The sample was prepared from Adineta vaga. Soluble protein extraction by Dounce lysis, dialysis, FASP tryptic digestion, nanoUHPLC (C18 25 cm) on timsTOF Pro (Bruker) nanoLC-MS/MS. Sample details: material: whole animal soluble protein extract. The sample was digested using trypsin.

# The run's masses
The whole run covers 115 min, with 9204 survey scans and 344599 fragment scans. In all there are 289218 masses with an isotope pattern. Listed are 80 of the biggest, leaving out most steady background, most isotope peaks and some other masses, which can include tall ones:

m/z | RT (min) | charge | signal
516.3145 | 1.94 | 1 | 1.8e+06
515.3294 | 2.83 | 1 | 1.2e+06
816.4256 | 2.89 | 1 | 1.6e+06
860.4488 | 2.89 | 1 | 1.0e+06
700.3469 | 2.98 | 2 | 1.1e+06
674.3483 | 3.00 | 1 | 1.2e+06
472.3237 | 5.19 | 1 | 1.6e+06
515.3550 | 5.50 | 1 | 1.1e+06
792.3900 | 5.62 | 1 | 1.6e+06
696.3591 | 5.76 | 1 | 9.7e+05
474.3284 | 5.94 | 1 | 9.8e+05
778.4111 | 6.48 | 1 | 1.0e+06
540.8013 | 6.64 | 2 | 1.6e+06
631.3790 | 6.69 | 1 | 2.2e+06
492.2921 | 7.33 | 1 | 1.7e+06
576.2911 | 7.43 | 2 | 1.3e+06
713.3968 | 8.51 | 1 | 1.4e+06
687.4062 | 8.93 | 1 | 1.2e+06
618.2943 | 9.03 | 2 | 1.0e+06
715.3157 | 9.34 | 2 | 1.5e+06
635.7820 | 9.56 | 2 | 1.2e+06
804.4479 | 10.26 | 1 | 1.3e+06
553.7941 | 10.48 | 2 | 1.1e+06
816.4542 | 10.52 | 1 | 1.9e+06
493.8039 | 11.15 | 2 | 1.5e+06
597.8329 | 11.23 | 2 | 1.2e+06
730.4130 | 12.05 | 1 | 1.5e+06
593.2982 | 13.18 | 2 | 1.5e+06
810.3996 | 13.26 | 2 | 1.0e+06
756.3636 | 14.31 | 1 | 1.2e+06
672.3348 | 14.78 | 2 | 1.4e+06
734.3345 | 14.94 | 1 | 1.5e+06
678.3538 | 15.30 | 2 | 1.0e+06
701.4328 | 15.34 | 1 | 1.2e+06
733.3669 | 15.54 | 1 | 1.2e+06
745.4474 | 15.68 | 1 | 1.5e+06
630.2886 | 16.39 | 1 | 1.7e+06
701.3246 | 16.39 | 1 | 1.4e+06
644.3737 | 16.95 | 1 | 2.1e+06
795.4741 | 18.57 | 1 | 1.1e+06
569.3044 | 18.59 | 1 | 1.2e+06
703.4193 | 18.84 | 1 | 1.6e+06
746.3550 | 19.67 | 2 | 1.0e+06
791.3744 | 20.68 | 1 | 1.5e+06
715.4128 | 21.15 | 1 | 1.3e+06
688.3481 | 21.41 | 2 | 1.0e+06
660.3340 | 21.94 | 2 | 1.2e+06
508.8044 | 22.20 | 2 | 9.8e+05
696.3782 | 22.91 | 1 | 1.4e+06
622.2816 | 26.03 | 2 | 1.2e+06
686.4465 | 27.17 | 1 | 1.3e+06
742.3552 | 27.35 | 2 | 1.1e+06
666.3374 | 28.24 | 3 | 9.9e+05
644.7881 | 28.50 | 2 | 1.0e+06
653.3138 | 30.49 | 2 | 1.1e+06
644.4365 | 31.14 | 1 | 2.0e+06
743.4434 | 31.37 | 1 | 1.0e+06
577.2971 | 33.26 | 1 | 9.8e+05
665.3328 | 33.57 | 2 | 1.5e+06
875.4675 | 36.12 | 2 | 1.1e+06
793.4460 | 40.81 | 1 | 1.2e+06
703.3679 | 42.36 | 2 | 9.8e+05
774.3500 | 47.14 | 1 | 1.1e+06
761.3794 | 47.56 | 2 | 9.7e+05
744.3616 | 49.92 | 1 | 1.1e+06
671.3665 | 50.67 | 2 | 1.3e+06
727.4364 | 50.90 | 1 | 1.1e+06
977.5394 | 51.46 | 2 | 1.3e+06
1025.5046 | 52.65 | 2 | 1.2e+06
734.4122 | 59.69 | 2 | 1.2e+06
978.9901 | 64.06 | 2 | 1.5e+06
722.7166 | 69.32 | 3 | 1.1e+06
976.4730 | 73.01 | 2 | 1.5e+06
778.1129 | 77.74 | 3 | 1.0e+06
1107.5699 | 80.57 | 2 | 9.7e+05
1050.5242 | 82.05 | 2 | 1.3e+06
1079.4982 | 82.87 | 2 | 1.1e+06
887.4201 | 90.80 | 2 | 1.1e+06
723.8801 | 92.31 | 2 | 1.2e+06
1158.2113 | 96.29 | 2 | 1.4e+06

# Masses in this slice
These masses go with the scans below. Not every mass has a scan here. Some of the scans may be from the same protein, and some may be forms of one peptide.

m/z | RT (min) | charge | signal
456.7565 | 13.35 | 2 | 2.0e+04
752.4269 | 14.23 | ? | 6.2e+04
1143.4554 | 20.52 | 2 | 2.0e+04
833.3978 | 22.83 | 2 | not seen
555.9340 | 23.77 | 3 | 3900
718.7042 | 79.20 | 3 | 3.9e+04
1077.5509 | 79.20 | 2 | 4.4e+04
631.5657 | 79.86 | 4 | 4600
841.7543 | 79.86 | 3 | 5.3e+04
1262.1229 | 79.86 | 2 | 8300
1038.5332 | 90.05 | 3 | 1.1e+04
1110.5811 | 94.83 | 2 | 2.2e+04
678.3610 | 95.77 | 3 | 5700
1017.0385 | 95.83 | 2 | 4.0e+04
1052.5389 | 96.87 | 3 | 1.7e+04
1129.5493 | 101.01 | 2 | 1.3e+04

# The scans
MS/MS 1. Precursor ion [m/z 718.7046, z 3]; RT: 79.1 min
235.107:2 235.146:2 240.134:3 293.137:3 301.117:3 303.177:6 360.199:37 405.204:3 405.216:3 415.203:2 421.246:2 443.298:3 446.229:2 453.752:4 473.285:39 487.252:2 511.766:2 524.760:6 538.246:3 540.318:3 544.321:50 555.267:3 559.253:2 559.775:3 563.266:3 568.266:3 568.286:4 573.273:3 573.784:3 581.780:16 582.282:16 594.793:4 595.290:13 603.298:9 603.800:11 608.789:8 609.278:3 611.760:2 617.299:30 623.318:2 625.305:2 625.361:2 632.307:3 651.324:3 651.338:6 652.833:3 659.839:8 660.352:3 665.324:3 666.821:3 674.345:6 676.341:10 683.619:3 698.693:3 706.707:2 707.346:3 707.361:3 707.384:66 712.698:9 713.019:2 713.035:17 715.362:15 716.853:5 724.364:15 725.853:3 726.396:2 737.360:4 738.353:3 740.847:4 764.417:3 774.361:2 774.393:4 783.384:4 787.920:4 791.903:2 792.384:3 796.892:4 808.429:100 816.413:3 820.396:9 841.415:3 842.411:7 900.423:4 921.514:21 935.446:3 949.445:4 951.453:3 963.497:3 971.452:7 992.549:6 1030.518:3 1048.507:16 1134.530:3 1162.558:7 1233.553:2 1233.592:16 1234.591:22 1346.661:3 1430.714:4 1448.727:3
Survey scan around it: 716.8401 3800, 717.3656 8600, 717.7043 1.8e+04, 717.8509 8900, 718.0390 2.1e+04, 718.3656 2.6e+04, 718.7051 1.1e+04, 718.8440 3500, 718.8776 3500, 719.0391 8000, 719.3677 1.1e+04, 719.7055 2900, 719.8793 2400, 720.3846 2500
Peak labels: y3 +AGR (303.18); y4 +G (360.20); y5 +L (473.29); y6 +A (544.32); y7 +Y (707.38); y8 +T (808.43); y9 +L (921.51); y10 +A (992.55); b4 (563.27); b5 +L (676.34); b7 +GS (820.40); b9 +LD (1048.51); b9++ (524.76); b10 +N (1162.56); b10++ (581.78); b11 +A (1233.59); b11++ (617.30); b12 +L (1346.66); b13++ +T (724.36); b15++ +YA (841.42); y16-NH3++ (787.92); b6-H2O (715.36); b10-NH3++ (573.27); b11-NH3++ (608.79); b12-NH3++ (665.32); b13-NH3 (1430.71); b14-H2O++ (796.89); a2 (235.15); precursor-H2O+++ (712.70); precursor-NH3+++ (713.04); int(YA) (235.11); int(DNA) (301.12); int(YALG) (405.22); b10++ M+1 (582.28); b11 M+1 (1234.59)
Possible identities: {"VYYHLGSLDNALTYALGAGR": 0.99}

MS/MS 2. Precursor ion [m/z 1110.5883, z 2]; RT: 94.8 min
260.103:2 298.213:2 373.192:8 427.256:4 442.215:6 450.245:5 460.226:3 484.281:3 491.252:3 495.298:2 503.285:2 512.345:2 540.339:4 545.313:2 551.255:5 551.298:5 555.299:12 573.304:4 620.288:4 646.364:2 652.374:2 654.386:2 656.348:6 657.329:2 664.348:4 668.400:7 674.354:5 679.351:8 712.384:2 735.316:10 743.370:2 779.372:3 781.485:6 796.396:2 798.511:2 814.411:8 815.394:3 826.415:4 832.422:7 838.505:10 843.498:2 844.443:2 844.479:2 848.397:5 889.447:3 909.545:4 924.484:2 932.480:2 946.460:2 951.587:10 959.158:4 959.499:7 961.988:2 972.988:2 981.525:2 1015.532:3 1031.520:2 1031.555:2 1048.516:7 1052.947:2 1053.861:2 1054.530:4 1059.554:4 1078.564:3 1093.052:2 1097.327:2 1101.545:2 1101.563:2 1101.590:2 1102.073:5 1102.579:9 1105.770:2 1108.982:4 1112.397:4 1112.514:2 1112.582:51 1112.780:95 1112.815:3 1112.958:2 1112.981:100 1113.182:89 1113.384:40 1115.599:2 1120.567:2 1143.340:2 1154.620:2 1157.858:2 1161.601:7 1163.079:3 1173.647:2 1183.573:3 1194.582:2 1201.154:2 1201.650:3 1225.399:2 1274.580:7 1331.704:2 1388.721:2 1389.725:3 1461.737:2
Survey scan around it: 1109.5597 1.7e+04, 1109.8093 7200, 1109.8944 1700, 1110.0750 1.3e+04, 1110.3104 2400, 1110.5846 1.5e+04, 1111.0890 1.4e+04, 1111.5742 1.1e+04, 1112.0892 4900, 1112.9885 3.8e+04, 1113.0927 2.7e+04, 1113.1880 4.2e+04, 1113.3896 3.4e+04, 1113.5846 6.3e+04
Peak labels: y4 (491.25); y5 +E (620.29); y6 +D (735.32); y7 +L (848.40); y9 +SL (1048.52); y10 +L (1161.60); y12 +GI (1331.70); y13 +G (1388.72); y18++ (924.48); b2 +MQ (260.10); b3 +L (373.19); b4 +S (460.23); b5 +I (573.30); b6 +T (674.35); b8 +SA (832.42); b9 +G (889.45); b10 +G (946.46); b11 +I (1059.55); b4-H2O (442.22); b5-H2O (555.30); b6-H2O (656.35); b6-NH3 (657.33); b7-H2O (743.37); b8-H2O (814.41); b8-NH3 (815.39); b12-H2O (1154.62); a5 (545.31); a11 (1031.56); precursor-H2O++ (1101.56); precursor-NH3++ (1102.07); precursor-NH3++ M+1 (1102.58); y13 M+1 (1389.73)
Possible identities: {"MQLSITSAGGILSLLDENTEK": 0.90}
Probably mixed in: ALLELQLQQEDLFQTFQR (2+, m/z 1110.59): b3 (298.21); b4 (427.26); y3 (450.25); b5 (540.34); y4 (551.30); b6 (668.40); y5 (679.35); b7 (781.49); y6 (826.42); b8 (909.55); y8 (1054.53); y9 (1183.57)

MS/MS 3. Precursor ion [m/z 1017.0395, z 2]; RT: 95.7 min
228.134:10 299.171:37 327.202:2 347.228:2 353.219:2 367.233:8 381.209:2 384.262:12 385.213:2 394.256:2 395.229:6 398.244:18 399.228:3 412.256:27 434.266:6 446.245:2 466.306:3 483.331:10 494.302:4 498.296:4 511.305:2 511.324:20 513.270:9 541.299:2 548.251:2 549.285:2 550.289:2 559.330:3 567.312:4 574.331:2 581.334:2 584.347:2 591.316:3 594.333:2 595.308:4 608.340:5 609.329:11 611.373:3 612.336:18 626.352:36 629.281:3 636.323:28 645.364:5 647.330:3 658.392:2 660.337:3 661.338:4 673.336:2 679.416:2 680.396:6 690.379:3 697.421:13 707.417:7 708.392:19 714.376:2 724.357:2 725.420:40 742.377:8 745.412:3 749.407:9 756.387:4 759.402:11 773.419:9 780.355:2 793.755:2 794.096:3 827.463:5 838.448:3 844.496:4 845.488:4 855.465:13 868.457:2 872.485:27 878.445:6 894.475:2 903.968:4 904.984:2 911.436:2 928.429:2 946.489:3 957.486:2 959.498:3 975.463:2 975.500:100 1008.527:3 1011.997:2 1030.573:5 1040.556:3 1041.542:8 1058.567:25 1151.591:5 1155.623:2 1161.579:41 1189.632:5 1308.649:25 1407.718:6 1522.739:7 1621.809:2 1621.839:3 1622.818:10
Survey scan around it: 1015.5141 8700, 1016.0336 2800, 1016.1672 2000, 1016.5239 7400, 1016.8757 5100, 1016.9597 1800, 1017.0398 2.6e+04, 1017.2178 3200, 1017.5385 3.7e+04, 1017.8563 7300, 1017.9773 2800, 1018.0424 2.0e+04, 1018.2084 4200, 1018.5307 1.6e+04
Peak labels: y3 +ISK (347.23); y4 +S (434.27); y5 +D (549.29); y6 +S (636.32); y7 +I (749.41); y8 +E (878.45); y9 +P (975.50); y10 +W (1161.58); y11 +F (1308.65); y12 +V (1407.72); y13 +D (1522.74); y14 +V (1621.81); b2 +LN (228.13); b3 +A (299.17); b4 +I (412.26); b5 +V (511.32); b6 +D (626.35); b7 +V (725.42); b8 +F (872.49); b9 +W (1058.57); b10 +P (1155.62); y9-H2O (957.49); y16-H2O++ (894.48); b4-NH3 (395.23); b5-NH3 (494.30); b6-H2O (608.34); b6-NH3 (609.33); b7-H2O (707.42); b7-NH3 (708.39); b8-NH3 (855.47); b9-H2O (1040.56); b9-NH3 (1041.54); a4 (384.26); a5 (483.33); a7 (697.42); a8 (844.50); a9 (1030.57); precursor-NH3++ (1008.53); int(DVFW) (548.25); int(PEISDS) (629.28)
Possible identities: {"LNAIVDVFWPEISDSISK": 0.99}

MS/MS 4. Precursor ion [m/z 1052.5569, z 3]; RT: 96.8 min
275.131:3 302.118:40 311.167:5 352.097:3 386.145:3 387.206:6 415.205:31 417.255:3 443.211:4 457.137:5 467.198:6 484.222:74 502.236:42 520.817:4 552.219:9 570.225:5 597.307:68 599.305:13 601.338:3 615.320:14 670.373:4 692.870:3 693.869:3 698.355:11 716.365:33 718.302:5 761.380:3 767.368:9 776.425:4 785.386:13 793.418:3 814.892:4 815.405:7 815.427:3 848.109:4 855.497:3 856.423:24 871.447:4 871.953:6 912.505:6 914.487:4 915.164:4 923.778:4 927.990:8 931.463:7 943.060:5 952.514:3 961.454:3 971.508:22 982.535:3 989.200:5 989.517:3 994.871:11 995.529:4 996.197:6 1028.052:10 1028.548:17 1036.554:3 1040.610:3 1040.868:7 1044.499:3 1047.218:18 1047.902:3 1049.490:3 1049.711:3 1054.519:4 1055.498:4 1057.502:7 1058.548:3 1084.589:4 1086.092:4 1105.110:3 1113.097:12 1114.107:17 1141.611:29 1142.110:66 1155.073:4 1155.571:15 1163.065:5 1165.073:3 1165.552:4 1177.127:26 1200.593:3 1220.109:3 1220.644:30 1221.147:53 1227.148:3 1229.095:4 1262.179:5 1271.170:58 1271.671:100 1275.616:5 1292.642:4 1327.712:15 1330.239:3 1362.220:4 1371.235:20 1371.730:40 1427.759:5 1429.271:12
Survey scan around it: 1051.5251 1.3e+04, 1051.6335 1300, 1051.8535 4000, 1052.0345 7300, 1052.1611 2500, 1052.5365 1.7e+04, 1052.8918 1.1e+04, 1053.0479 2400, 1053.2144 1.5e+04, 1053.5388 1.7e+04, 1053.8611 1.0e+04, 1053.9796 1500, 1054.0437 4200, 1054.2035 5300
Peak labels: y7 (855.50); y8 +G (912.51); y9 +K (1040.61); y12++ +NTE (692.87); y15++ +LDE (871.45); y16++ +L (927.99); y17++ +S (971.51); y18++ +L (1028.05); y19++ +I (1084.59); y20++ +G (1113.10); y21++ +G (1141.61); y22++ +A (1177.13); y23++ +S (1220.64); y24++ +T (1271.17); y25++ +I (1327.71); y26++ +S (1371.24); y26+++ (914.49); y27++ +L (1427.76); y28+++ +Q (994.87); b2 +(+42.01)-MQ (302.12); b3 +L (415.21); b4 +S (502.24); b5 +I (615.32); b6 +T (716.37); b9 +SAG (931.46); y24-H2O++ (1262.18); y26-H2O++ (1362.22); b4-H2O (484.22); b5-H2O (597.31); b6-H2O (698.36); b7-H2O (785.39); b8-H2O (856.42); a3 (387.21); y15++ M+1 (871.95); y18++ M+1 (1028.55); y21++ M+1 (1142.11); y23++ M+1 (1221.15); y24++ M+1 (1271.67); y26++ M+1 (1371.73)
Possible identities: {"(+42.01)-MQLSITSAGGILSLLDENTEKGPVYALHR": 0.99}

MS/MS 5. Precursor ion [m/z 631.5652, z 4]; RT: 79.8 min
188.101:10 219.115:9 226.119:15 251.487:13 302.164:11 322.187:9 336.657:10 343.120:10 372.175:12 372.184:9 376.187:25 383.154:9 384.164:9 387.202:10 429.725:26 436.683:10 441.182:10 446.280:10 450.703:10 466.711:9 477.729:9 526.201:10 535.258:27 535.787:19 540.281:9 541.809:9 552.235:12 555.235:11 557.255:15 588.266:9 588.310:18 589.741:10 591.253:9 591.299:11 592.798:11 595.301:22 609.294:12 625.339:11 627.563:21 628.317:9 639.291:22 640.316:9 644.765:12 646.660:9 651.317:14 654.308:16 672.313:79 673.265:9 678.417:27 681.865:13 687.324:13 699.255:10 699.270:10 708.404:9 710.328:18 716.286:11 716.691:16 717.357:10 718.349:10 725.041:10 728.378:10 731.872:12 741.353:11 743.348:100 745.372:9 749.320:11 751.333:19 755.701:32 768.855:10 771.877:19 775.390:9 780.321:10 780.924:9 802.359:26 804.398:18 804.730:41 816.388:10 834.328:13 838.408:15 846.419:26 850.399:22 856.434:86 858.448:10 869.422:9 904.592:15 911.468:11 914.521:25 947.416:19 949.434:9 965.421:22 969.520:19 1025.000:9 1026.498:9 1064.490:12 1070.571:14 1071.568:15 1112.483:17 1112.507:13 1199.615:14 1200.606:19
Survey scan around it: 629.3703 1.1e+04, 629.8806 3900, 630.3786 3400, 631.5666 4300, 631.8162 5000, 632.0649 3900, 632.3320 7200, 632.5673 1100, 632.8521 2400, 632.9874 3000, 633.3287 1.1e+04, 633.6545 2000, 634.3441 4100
Peak labels: y4 (535.26); y5 +H (672.31); y5++ (336.66); y6 +A (743.35); y6++ (372.18); y7 +I (856.43); y8 +I (969.52); y9 +T (1070.57); y9++ (535.79); y10 +E (1199.62); y14++ (846.42); y17++ +NDK (1025.00); y18+++ +V (716.69); b3 +LFD (376.19); y5-H2O (654.31); y10-H2O++ (591.30); b12-H2O++ (718.35); b13-H2O++ (768.86); int(IAH) (322.19); y9 M+1 (1071.57)
Possible identities: {"LFDVNDKTEYVETIIAHC(+57.02)IDK": 0.99}

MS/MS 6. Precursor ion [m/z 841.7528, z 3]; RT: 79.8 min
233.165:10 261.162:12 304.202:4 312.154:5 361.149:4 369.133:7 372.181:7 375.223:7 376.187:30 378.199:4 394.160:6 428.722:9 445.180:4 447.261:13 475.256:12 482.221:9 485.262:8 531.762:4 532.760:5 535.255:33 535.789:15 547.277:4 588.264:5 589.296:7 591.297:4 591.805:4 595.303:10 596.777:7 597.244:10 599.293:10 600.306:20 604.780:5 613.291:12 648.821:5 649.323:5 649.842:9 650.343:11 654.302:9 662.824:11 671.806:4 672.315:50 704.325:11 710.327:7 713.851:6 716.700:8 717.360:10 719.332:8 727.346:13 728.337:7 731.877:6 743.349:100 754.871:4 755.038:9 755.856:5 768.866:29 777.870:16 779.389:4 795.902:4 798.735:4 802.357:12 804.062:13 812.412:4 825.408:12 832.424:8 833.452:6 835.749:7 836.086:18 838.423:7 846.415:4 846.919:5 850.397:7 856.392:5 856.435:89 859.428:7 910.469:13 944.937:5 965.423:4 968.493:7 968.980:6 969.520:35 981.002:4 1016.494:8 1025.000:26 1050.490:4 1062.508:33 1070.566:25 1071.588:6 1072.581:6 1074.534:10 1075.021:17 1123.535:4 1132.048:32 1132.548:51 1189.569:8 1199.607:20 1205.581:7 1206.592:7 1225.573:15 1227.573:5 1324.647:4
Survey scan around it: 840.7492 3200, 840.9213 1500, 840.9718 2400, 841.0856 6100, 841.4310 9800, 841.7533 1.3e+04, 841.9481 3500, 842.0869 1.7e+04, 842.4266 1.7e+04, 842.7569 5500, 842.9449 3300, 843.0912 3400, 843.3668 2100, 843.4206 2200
The same neutral mass as scan 5, in a different charge state and at about the same time. The peaks in common include scan 5's y6++, y7, y8, y9, y9++, y10, y14++ and y17++.
Peak labels: y3 +IDK (375.22); y4 +C(+57.02) (535.26); y5 +H (672.32); y6 +A (743.35); y6++ (372.18); y7 +I (856.44); y7++ (428.72); y8 +I (969.52); y8++ (485.26); y9 +T (1070.57); y9++ (535.79); y10 +E (1199.61); y10++ (600.31); y11++ +V (649.84); y13++ +EY (795.90); y14++ +T (846.42); y15++ +K (910.47); y17++ +ND (1025.00); y18++ +V (1074.53); y19++ +D (1132.05); y19+++ (755.04); y20++ +F (1205.58); y20+++ (804.06); b2 +LF (261.16); b3 +D (376.19); b4 +V (475.26); b5 +N (589.30); b6 +D (704.33); b7 +K (832.42); b9 +TE (1062.51); b9++ (531.76); b10 +Y (1225.57); b10++ (613.29); b11 +V (1324.65); b11++ (662.82); b12++ +E (727.35); b13++ +T (777.87); b18++ (1075.02); y5-H2O (654.30); y7-H2O (838.42); y10-H2O++ (591.30); y17-NH3++ (1016.49); y19-NH3++ (1123.54); b10-NH3++ (604.78); b13-H2O++ (768.87); b14-H2O++ (825.41); a2 (233.17); a4 (447.26); precursor-H2O+++ (835.75); precursor-NH3+++ (836.09); int(AHC(+57.02)) (369.13); int(TEY) (394.16); int(IAHC(+57.02)) (482.22); y11++ M+1 (650.34); y14++ M+1 (846.92); y19++ M+1 (1132.55)
Possible identities: {"LFDVNDKTEYVETIIAHC(+57.02)IDK": 0.99}

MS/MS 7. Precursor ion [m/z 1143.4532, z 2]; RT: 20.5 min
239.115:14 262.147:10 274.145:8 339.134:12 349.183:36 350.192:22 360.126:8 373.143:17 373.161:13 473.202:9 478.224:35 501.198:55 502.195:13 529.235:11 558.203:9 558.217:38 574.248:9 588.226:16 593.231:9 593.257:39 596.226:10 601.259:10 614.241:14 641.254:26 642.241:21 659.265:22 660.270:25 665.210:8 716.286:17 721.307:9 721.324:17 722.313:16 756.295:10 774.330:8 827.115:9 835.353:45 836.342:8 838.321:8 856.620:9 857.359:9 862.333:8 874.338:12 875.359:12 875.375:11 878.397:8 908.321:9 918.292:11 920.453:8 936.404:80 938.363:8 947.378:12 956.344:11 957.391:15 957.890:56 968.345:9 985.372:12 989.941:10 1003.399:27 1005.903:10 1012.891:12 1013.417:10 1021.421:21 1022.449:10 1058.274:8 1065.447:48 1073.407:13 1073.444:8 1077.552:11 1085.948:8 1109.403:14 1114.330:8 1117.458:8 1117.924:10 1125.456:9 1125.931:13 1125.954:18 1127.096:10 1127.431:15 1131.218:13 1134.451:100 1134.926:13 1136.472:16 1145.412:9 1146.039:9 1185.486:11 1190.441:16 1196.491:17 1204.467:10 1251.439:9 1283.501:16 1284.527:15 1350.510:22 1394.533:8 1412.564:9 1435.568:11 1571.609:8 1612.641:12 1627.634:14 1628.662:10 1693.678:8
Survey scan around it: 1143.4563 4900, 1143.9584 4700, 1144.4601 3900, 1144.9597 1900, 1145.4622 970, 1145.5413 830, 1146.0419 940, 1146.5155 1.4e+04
Peak labels: y2 +SR (262.15); y3 +S (349.18); y4 +E (478.22); y5 +D (593.26); y6 +Q (721.31); y7 +N (835.35); y8 +T (936.40); y17++ (957.39); y18++ +Q (1021.42); y19++ +E (1085.95); b3 +DEQ (373.14); b4 +Q (501.20); b5 +G (558.22); b7 +AS (716.29); b12 (1350.51); b15 +TNQ (1693.68); y18-NH3++ (1012.89); b9-NH3 (956.34); b11-NH3 (1190.44); a4 (473.20); precursor-H2O++ (1134.45); precursor-NH3++ (1134.93)
Possible identities: {"DEQQGASNE(+14.02)SM(+15.99)E(+14.02)TNQDESSR": 0.85}

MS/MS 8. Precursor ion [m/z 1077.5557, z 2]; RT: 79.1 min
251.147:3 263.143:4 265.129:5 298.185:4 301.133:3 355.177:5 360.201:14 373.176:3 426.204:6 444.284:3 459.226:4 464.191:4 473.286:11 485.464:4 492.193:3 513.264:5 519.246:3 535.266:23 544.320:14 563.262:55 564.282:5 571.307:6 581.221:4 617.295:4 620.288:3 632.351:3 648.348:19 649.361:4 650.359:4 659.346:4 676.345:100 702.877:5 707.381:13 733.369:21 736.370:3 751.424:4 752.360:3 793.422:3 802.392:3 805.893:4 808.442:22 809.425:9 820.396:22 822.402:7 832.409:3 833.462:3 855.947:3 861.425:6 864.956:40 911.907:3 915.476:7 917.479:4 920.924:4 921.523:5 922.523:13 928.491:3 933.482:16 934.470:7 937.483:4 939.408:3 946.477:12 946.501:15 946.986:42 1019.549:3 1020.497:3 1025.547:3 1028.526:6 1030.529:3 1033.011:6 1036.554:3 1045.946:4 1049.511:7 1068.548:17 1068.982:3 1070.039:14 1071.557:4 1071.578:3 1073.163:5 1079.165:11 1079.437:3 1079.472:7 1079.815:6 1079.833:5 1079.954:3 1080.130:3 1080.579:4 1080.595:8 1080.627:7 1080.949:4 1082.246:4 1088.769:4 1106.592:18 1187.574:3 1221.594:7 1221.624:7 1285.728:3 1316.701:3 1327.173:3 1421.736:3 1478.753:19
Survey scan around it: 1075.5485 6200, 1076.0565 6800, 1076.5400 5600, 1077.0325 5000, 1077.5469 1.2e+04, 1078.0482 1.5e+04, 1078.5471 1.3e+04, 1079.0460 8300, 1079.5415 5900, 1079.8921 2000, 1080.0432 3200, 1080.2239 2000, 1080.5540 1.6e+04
The same neutral mass as scan 1, in a different charge state and at about the same time. Recurring here: that scan's b7, b11++, y4, y5, y6, y7, y8 and y9.
Peak labels: y4 (360.20); y5 +L (473.29); y6 +A (544.32); y7 +Y (707.38); y8 +T (808.44); y9 +L (921.52); y11 +NA (1106.59); y12 +D (1221.62); y14 +SL (1421.74); y15 +G (1478.75); y17++ +HL (864.96); y18++ +Y (946.48); b2 +VY (263.14); b3 +Y (426.20); b4 +H (563.26); b5 +L (676.35); b6 +G (733.37); b7 +S (820.40); b8 +L (933.48); b11++ +DNA (617.30); b14++ +LTY (805.89); y13-H2O (1316.70); y13-NH3++ (659.35); y17-H2O++ (855.95); y18-H2O++ (937.48); b7-H2O (802.39); b8-H2O (915.48); b15-H2O++ (832.41); b17-H2O++ (917.48); a4 (535.27); a5 (648.35); precursor-H2O++ (1068.55); int(YYH) (464.19)
Possible identities: {"VYYHLGSLDNALTYALGAGR": 0.99}

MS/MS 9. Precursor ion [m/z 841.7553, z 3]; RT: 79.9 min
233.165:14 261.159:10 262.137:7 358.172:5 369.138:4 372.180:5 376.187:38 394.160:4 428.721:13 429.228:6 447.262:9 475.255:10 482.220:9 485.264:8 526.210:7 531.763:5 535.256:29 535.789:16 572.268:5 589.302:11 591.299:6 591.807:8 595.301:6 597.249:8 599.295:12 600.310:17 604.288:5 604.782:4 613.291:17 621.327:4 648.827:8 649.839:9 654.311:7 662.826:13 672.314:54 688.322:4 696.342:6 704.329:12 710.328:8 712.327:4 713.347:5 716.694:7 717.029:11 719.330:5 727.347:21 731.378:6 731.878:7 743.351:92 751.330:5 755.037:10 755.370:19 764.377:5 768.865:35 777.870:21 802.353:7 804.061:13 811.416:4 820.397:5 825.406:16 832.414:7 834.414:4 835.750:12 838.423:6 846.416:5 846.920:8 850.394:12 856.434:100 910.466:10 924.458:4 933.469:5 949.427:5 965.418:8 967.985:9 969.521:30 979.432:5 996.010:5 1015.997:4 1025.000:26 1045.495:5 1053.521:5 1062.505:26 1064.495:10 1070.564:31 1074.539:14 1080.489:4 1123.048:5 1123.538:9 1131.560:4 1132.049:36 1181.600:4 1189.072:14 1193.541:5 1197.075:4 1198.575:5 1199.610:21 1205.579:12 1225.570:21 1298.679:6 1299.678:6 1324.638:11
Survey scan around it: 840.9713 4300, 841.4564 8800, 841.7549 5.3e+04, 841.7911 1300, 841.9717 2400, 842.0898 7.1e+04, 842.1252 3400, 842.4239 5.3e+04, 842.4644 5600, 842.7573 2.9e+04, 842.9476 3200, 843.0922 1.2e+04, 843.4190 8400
Same precursor as scan 6 and at about the same time. Shared peaks include scan 6's y14++, y15++, y17++, y18++, y19++, y19+++, y20++ and y20+++.
Peak labels: y2 +DK (262.14); y4 +C(+57.02)I (535.26); y5 +H (672.31); y6 +A (743.35); y6++ (372.18); y7 +I (856.43); y7++ (428.72); y8 +I (969.52); y8++ (485.26); y9 +T (1070.56); y9++ (535.79); y10 +E (1199.61); y10++ (600.31); y11 +V (1298.68); y11++ (649.84); y12++ +Y (731.38); y14++ +TE (846.42); y15++ +K (910.47); y16++ +D (967.99); y17++ +N (1025.00); y18++ +V (1074.54); y18+++ (716.69); y19++ +D (1132.05); y19+++ (755.04); y20++ +F (1205.58); y20+++ (804.06); b2 +LF (261.16); b3 +D (376.19); b4 +V (475.26); b5 +N (589.30); b6 +D (704.33); b7 +K (832.41); b8 +T (933.47); b9 +E (1062.51); b9++ (531.76); b10 +Y (1225.57); b10++ (613.29); b11 +V (1324.64); b11++ (662.83); b12++ +E (727.35); b13++ +T (777.87); b14++ +I (834.41); b19++ (1131.56); b20++ +D (1189.07); y5-H2O (654.31); y7-H2O (838.42); y10-H2O (1181.60); y10-H2O++ (591.30); y17-H2O++ (1016.00); y19-NH3++ (1123.54); y20-NH3++ (1197.08); b3-H2O (358.17); b5-NH3 (572.27); b9-NH3 (1045.50); b10-H2O++ (604.29); b10-NH3++ (604.78); b13-H2O++ (768.87); b14-H2O++ (825.41); b19-NH3++ (1123.05); a2 (233.17); a4 (447.26); precursor-H2O+++ (835.75); int(TEY) (394.16); int(IAHC(+57.02)) (482.22); int(HC(+57.02)ID) (526.21); y18+++ M+1 (717.03); y12++ M+1 (731.88); y19+++ M+1 (755.37); y14++ M+1 (846.92); y11 M+1 (1299.68)
Possible identities: {"LFDVNDKTEYVETIIAHC(+57.02)IDK": 0.99}

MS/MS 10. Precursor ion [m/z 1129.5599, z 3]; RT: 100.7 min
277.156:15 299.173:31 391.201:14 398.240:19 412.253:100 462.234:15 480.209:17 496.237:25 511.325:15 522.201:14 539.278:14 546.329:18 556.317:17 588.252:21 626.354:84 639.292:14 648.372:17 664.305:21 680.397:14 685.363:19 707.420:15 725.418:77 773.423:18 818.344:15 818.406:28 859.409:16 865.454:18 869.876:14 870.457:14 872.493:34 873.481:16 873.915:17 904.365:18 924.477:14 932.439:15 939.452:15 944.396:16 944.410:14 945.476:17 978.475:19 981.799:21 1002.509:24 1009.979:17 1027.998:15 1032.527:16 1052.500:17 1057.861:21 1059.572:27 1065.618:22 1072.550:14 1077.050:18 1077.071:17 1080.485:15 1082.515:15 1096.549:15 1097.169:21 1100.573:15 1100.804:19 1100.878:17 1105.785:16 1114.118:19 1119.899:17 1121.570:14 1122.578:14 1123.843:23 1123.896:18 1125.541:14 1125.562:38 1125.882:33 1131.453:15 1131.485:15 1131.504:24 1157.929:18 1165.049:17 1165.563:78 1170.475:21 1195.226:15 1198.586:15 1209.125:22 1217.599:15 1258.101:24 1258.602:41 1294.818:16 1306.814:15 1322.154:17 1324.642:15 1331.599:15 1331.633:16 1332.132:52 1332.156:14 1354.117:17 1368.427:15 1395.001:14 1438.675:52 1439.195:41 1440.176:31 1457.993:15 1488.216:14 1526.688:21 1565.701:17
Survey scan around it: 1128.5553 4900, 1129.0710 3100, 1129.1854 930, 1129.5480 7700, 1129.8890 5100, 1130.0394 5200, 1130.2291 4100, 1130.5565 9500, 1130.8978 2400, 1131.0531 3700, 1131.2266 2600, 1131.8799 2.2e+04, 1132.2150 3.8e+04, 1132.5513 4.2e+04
Against scan 3, this peptide measures about 1353.59 Da heavier. Recurring here: scan 3's b3, b4, b5, b6, b7 and b8.
Peak labels: y7 (944.40); y20++ (1165.05); y21++ +W (1258.10); y22++ +F (1331.63); y24++ +DV (1438.68); y25++ +V (1488.22); b3 +LNA (299.17); b4 +I (412.25); b5 +V (511.33); b6 +D (626.35); b7 +V (725.42); b8 +F (872.49); y2-NH3 (277.16); y3-NH3 (391.20); b7-H2O (707.42); precursor-NH3+++ (1123.90); int(NAIV) (398.24); y21++ M+1 (1258.60)
Possible identities: {"LNAIVDVFWPEISDSISKVESLYEDENFK": 0.90}

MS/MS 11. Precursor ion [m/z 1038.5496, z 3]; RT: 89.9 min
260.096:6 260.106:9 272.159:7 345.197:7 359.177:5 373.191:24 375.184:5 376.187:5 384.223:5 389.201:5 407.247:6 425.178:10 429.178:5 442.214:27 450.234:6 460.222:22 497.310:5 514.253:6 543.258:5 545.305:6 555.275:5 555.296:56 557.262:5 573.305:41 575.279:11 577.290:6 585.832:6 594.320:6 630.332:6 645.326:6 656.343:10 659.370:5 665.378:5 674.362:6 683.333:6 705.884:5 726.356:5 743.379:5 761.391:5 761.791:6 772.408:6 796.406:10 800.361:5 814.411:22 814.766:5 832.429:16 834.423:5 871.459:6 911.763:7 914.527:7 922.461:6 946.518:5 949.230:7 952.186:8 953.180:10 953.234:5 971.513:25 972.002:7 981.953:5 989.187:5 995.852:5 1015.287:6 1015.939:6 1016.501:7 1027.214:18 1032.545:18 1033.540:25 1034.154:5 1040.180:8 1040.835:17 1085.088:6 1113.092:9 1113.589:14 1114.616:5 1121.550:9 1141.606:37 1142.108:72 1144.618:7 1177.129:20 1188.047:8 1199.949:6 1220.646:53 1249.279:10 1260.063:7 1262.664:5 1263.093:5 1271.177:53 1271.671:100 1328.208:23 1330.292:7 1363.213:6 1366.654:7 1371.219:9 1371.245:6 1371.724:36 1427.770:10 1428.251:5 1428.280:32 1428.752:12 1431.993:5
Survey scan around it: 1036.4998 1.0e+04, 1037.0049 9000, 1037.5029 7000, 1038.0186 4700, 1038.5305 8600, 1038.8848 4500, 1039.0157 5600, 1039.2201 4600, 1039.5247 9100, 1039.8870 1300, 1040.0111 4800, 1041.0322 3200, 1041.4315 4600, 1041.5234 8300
Relative to scan 4, the neutral mass is about 42.02 Da lighter. Recurring here: that scan's y17++, y20++, y21++, y22++, y23++, y24++, y26++ and y27++. Shifted by that mass: that scan's b3 to 373.19, b4 to 460.22, b5 to 573.31.
Peak labels: y5 (659.37); y15++ (871.46); y17++ +SL (971.51); y20++ +GIL (1113.09); y21++ +G (1141.61); y22++ +A (1177.13); y23++ +S (1220.65); y24++ +T (1271.18); y26++ +SI (1371.22); y27++ +L (1427.77); y27+++ (952.19); b2 +MQ (260.11); b3 +L (373.19); b4 +S (460.22); b5 +I (573.31); b6 +T (674.36); b7 +S (761.39); b8 +A (832.43); y24-NH3++ (1262.66); b4-H2O (442.21); b5-H2O (555.30); b6-H2O (656.34); b7-H2O (743.38); b8-H2O (814.41); b22-NH3++ (1121.55); a3 (345.20); precursor-H2O+++ (1032.55); int(SITS) (389.20); y20++ M+1 (1113.59); y21++ M+1 (1142.11); y24++ M+1 (1271.67)
Possible identities: {"MQLSITSAGGILSLLDENTEKGPVYALHR": 0.90}

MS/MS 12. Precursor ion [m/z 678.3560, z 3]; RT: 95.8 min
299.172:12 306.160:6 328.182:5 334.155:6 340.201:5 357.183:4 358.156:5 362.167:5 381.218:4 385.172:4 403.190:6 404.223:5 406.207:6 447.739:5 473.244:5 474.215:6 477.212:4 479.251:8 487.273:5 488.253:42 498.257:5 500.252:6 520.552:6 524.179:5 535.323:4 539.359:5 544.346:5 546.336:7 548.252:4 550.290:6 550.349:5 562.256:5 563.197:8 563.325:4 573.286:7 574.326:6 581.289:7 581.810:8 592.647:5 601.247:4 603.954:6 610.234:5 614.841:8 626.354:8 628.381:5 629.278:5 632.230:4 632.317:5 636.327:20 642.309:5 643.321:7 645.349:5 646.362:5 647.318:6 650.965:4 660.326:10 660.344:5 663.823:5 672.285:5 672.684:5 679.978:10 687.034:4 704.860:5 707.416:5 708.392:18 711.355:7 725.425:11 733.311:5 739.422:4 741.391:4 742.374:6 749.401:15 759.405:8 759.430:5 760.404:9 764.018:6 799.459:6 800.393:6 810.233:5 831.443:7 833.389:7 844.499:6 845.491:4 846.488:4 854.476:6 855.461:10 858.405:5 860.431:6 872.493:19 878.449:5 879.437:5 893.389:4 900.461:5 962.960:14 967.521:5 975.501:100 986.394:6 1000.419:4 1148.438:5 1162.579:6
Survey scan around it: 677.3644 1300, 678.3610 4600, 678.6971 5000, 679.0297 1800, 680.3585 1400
The same neutral mass as scan 3, in a different charge state and at about the same time. Recurring here: that scan's b3, b6, b7, b8, y6, y7, y8 and y9.
Peak labels: y6 (636.33); y7 +I (749.40); y8 +E (878.45); y9 +P (975.50); y9++ (488.25); y10++ +W (581.29); b3 +LNA (299.17); b6 +IVD (626.35); b7 +V (725.43); b8 +F (872.49); y8-H2O (860.43); y9-H2O++ (479.25); b7-H2O (707.42); b7-NH3 (708.39); b8-H2O (854.48); b8-NH3 (855.46); a8 (844.50); precursor-NH3+++ (672.68); int(DVFW) (548.25); int(PEISDS) (629.28)
Possible identities: {"LNAIVDVFWPEISDSISK": 0.90}

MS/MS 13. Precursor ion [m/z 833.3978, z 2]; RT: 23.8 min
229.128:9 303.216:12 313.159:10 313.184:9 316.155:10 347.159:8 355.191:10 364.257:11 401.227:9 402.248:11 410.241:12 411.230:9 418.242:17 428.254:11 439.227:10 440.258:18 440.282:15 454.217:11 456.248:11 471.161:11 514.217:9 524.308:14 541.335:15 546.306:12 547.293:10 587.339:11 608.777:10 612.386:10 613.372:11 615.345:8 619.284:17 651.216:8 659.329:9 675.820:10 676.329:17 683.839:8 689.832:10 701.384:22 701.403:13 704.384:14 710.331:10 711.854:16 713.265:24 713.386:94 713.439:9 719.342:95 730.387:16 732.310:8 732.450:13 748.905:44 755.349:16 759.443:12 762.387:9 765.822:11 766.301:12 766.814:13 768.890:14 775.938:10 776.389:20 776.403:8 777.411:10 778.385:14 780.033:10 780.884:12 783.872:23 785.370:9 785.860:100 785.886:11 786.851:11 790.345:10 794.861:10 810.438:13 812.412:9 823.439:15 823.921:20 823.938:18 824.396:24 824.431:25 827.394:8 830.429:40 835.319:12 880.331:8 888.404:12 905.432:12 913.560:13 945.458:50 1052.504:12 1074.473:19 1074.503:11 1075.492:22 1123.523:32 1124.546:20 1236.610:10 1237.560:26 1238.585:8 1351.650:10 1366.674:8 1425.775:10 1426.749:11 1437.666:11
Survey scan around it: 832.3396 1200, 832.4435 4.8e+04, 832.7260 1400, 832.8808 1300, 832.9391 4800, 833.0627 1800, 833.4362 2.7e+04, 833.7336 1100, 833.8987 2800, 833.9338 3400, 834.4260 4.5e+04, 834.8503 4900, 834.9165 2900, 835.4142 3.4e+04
Peak labels: y4 (587.34); y5 +N (701.38); y6 +E (830.43); y7 +D (945.46); y8 +E (1074.50); y9 +Y (1237.56); y9++ (619.28); y10++ +L (675.82); y11 +S (1437.67); y11++ (719.34); y12++ +E (783.87); b3 +VES (316.16); y6-H2O (812.41); y11-H2O++ (710.33); b4-H2O (411.23); precursor-H2O++ (824.40)
Possible identities: {"VESLYEDENFKHR": 0.99}

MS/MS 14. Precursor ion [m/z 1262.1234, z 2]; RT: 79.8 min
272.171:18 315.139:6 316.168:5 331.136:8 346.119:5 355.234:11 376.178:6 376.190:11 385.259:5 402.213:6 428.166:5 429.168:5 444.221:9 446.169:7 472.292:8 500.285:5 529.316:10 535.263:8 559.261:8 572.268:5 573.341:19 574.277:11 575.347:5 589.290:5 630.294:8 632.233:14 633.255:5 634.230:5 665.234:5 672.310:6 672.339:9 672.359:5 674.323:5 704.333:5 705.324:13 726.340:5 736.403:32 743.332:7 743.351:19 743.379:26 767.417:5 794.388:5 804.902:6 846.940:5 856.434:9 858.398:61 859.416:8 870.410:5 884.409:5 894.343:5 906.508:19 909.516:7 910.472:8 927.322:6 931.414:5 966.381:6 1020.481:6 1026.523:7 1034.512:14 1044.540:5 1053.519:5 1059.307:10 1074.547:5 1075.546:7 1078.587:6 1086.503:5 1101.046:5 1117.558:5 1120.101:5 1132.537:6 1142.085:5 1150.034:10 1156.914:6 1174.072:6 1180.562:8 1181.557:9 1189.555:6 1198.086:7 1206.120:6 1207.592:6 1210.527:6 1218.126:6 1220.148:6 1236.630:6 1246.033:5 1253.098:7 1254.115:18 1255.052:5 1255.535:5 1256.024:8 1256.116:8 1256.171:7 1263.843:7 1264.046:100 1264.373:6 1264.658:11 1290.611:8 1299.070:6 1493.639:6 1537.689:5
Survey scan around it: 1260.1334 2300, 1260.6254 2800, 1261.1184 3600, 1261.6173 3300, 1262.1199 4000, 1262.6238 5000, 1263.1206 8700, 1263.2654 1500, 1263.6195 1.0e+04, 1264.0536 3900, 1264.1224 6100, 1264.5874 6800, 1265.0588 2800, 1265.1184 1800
Same neutral mass as scan 5, at another charge and at about the same time. Recurring here: scan 5's b3, y4, y5, y6 and y7.
Peak labels: y4 (535.26); y5 +H (672.31); y6 +A (743.35); y7 +I (856.43); y15++ (910.47); y18++ +VND (1074.55); b3 +LFD (376.19); b5 +VN (589.29); b6 +D (704.33); y6-NH3 (726.34); y9-NH3 (1053.52); b5-NH3 (572.27); b10-H2O (1207.59); b13-NH3 (1537.69); b20-NH3++ (1180.56); precursor-H2O++ (1253.10)
Possible identities: {"LFDVNDKTEYVETIIAHC(+57.02)IDK": 0.90}

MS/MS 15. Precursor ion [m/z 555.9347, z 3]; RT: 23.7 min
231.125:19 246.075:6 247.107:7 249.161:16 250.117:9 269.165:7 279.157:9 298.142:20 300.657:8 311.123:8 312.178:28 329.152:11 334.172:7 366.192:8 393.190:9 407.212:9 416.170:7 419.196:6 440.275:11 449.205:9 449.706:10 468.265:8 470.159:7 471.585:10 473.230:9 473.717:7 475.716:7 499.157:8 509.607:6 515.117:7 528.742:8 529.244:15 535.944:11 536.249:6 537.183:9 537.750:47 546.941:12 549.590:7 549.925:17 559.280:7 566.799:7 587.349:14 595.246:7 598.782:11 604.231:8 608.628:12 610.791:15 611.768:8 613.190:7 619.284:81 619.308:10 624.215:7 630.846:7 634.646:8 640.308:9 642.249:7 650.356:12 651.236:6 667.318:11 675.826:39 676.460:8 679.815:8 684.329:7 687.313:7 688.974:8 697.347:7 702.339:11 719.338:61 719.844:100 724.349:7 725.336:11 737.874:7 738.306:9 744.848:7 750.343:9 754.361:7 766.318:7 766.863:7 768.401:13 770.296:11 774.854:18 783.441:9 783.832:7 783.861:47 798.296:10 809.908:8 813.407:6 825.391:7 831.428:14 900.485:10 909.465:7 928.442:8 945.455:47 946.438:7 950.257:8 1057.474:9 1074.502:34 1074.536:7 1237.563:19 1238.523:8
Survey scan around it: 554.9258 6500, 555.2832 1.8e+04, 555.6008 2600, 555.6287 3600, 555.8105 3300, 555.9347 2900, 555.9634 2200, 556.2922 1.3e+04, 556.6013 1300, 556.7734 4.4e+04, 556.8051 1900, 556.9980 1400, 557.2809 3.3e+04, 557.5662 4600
Same neutral mass as scan 13, at another charge and at about the same time. The peaks in common include scan 13's y4, y7, y8, y9, y9++, y10++, y11++ and y12++.
Peak labels: y2 +HR (312.18); y3 +K (440.28); y4 +F (587.35); y7 +DEN (945.46); y7++ (473.23); y8 +E (1074.50); y8++ (537.75); y9 +Y (1237.56); y9++ (619.28); y10++ +L (675.83); y11++ +S (719.34); y12++ +E (783.86); y6-NH3 (813.41); y7-NH3 (928.44); y8-NH3 (1057.47); y8-H2O++ (528.74); y8-NH3++ (529.24); y10-NH3++ (667.32); y12-H2O++ (774.85); b3-H2O (298.14); precursor-H2O+++ (549.93); int(YEDE) (537.18); y11++ M+1 (719.84)
Possible identities: {"VESLYEDENFKHR": 0.99}

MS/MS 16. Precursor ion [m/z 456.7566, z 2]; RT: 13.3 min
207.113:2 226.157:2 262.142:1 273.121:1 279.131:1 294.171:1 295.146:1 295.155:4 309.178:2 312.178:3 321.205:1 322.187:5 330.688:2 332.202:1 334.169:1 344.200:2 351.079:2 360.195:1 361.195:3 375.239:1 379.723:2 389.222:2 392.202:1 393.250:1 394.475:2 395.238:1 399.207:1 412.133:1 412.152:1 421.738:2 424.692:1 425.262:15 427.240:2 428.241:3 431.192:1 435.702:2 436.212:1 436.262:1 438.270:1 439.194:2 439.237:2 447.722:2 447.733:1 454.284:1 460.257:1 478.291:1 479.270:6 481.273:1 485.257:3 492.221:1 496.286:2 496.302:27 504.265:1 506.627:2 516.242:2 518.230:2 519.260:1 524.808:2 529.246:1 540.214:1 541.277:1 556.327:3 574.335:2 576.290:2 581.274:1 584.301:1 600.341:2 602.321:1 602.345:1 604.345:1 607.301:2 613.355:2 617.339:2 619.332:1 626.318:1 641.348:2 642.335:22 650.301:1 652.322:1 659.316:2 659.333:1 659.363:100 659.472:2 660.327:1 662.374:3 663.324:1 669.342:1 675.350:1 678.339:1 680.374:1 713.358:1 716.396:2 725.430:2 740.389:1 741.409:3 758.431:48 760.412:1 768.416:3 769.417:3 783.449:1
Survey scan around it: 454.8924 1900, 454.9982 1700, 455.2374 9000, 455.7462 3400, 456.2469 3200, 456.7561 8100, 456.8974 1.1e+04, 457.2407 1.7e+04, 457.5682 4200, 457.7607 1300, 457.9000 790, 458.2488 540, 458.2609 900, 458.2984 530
Peak labels: y2 +HR (312.18); y3 +L (425.26); y4 +A (496.30); y5 +Y (659.36); y6 +V (758.43); y6++ (379.72); y7++ +P (428.24); y2-NH3 (295.16); y4-H2O (478.29); y4-NH3 (479.27); y5-NH3 (642.34); y6-NH3 (741.41); b4-H2O (399.21); a3 (226.16); int(ALH) (322.19); int(PVY) (360.20)
Possible identities: {"GPVYALHR": 0.95}

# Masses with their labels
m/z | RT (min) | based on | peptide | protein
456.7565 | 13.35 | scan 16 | GPVYALHR | 26S proteasome non-ATPase regulatory subunit 1/RPN2 N-terminal domain-containing protein (A0A815YJ93)
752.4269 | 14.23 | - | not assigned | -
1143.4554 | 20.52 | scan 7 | DEQQGASNE(+14.02)SM(+15.99)E(+14.02)TNQDESSR | a variant or close relative of 26S proteasome non-ATPase regulatory subunit 1/RPN2 N-terminal domain-containing protein (A0A815YJ93)
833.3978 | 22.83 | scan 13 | VESLYEDENFKHR | 26S proteasome non-ATPase regulatory subunit 1/RPN2 N-terminal domain-containing protein (A0A815YJ93)
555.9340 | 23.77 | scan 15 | VESLYEDENFKHR | 26S proteasome non-ATPase regulatory subunit 1/RPN2 N-terminal domain-containing protein (A0A815YJ93)
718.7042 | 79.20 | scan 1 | VYYHLGSLDNALTYALGAGR | a variant or close relative of 26S proteasome non-ATPase regulatory subunit 1/RPN2 N-terminal domain-containing protein (A0A815YJ93)
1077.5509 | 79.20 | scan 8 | VYYHLGSLDNALTYALGAGR | a variant or close relative of 26S proteasome non-ATPase regulatory subunit 1/RPN2 N-terminal domain-containing protein (A0A815YJ93)
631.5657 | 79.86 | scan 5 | LFDVNDKTEYVETIIAHC(+57.02)IDK | 26S proteasome non-ATPase regulatory subunit 1/RPN2 N-terminal domain-containing protein (A0A815YJ93)
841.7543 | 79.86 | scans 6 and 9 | LFDVNDKTEYVETIIAHC(+57.02)IDK | 26S proteasome non-ATPase regulatory subunit 1/RPN2 N-terminal domain-containing protein (A0A815YJ93)
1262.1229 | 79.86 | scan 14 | LFDVNDKTEYVETIIAHC(+57.02)IDK | 26S proteasome non-ATPase regulatory subunit 1/RPN2 N-terminal domain-containing protein (A0A815YJ93)
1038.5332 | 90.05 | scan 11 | MQLSITSAGGILSLLDENTEKGPVYALHR | 26S proteasome non-ATPase regulatory subunit 1/RPN2 N-terminal domain-containing protein (A0A815YJ93)
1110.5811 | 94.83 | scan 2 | MQLSITSAGGILSLLDENTEK | 26S proteasome non-ATPase regulatory subunit 1/RPN2 N-terminal domain-containing protein (A0A815YJ93)
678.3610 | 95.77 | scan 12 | LNAIVDVFWPEISDSISK | 26S proteasome non-ATPase regulatory subunit 1/RPN2 N-terminal domain-containing protein (A0A815YJ93)
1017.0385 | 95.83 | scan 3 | LNAIVDVFWPEISDSISK | 26S proteasome non-ATPase regulatory subunit 1/RPN2 N-terminal domain-containing protein (A0A815YJ93)
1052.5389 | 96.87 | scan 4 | (+42.01)-MQLSITSAGGILSLLDENTEKGPVYALHR | 26S proteasome non-ATPase regulatory subunit 1/RPN2 N-terminal domain-containing protein (A0A815YJ93)
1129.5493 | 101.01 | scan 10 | LNAIVDVFWPEISDSISKVESLYEDENFK | 26S proteasome non-ATPase regulatory subunit 1/RPN2 N-terminal domain-containing protein (A0A815YJ93)

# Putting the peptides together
- Scans 1, 2, 3, 4, 5, 6, 7, 8, 9, 10, 11, 12, 13, 14, 15 and 16: 9 peptides of 26S proteasome non-ATPase regulatory subunit 1/RPN2 N-terminal domain-containing protein (XAT740_LOCUS44515, A0A815YJ93, Adineta ricciae) or of its close relatives.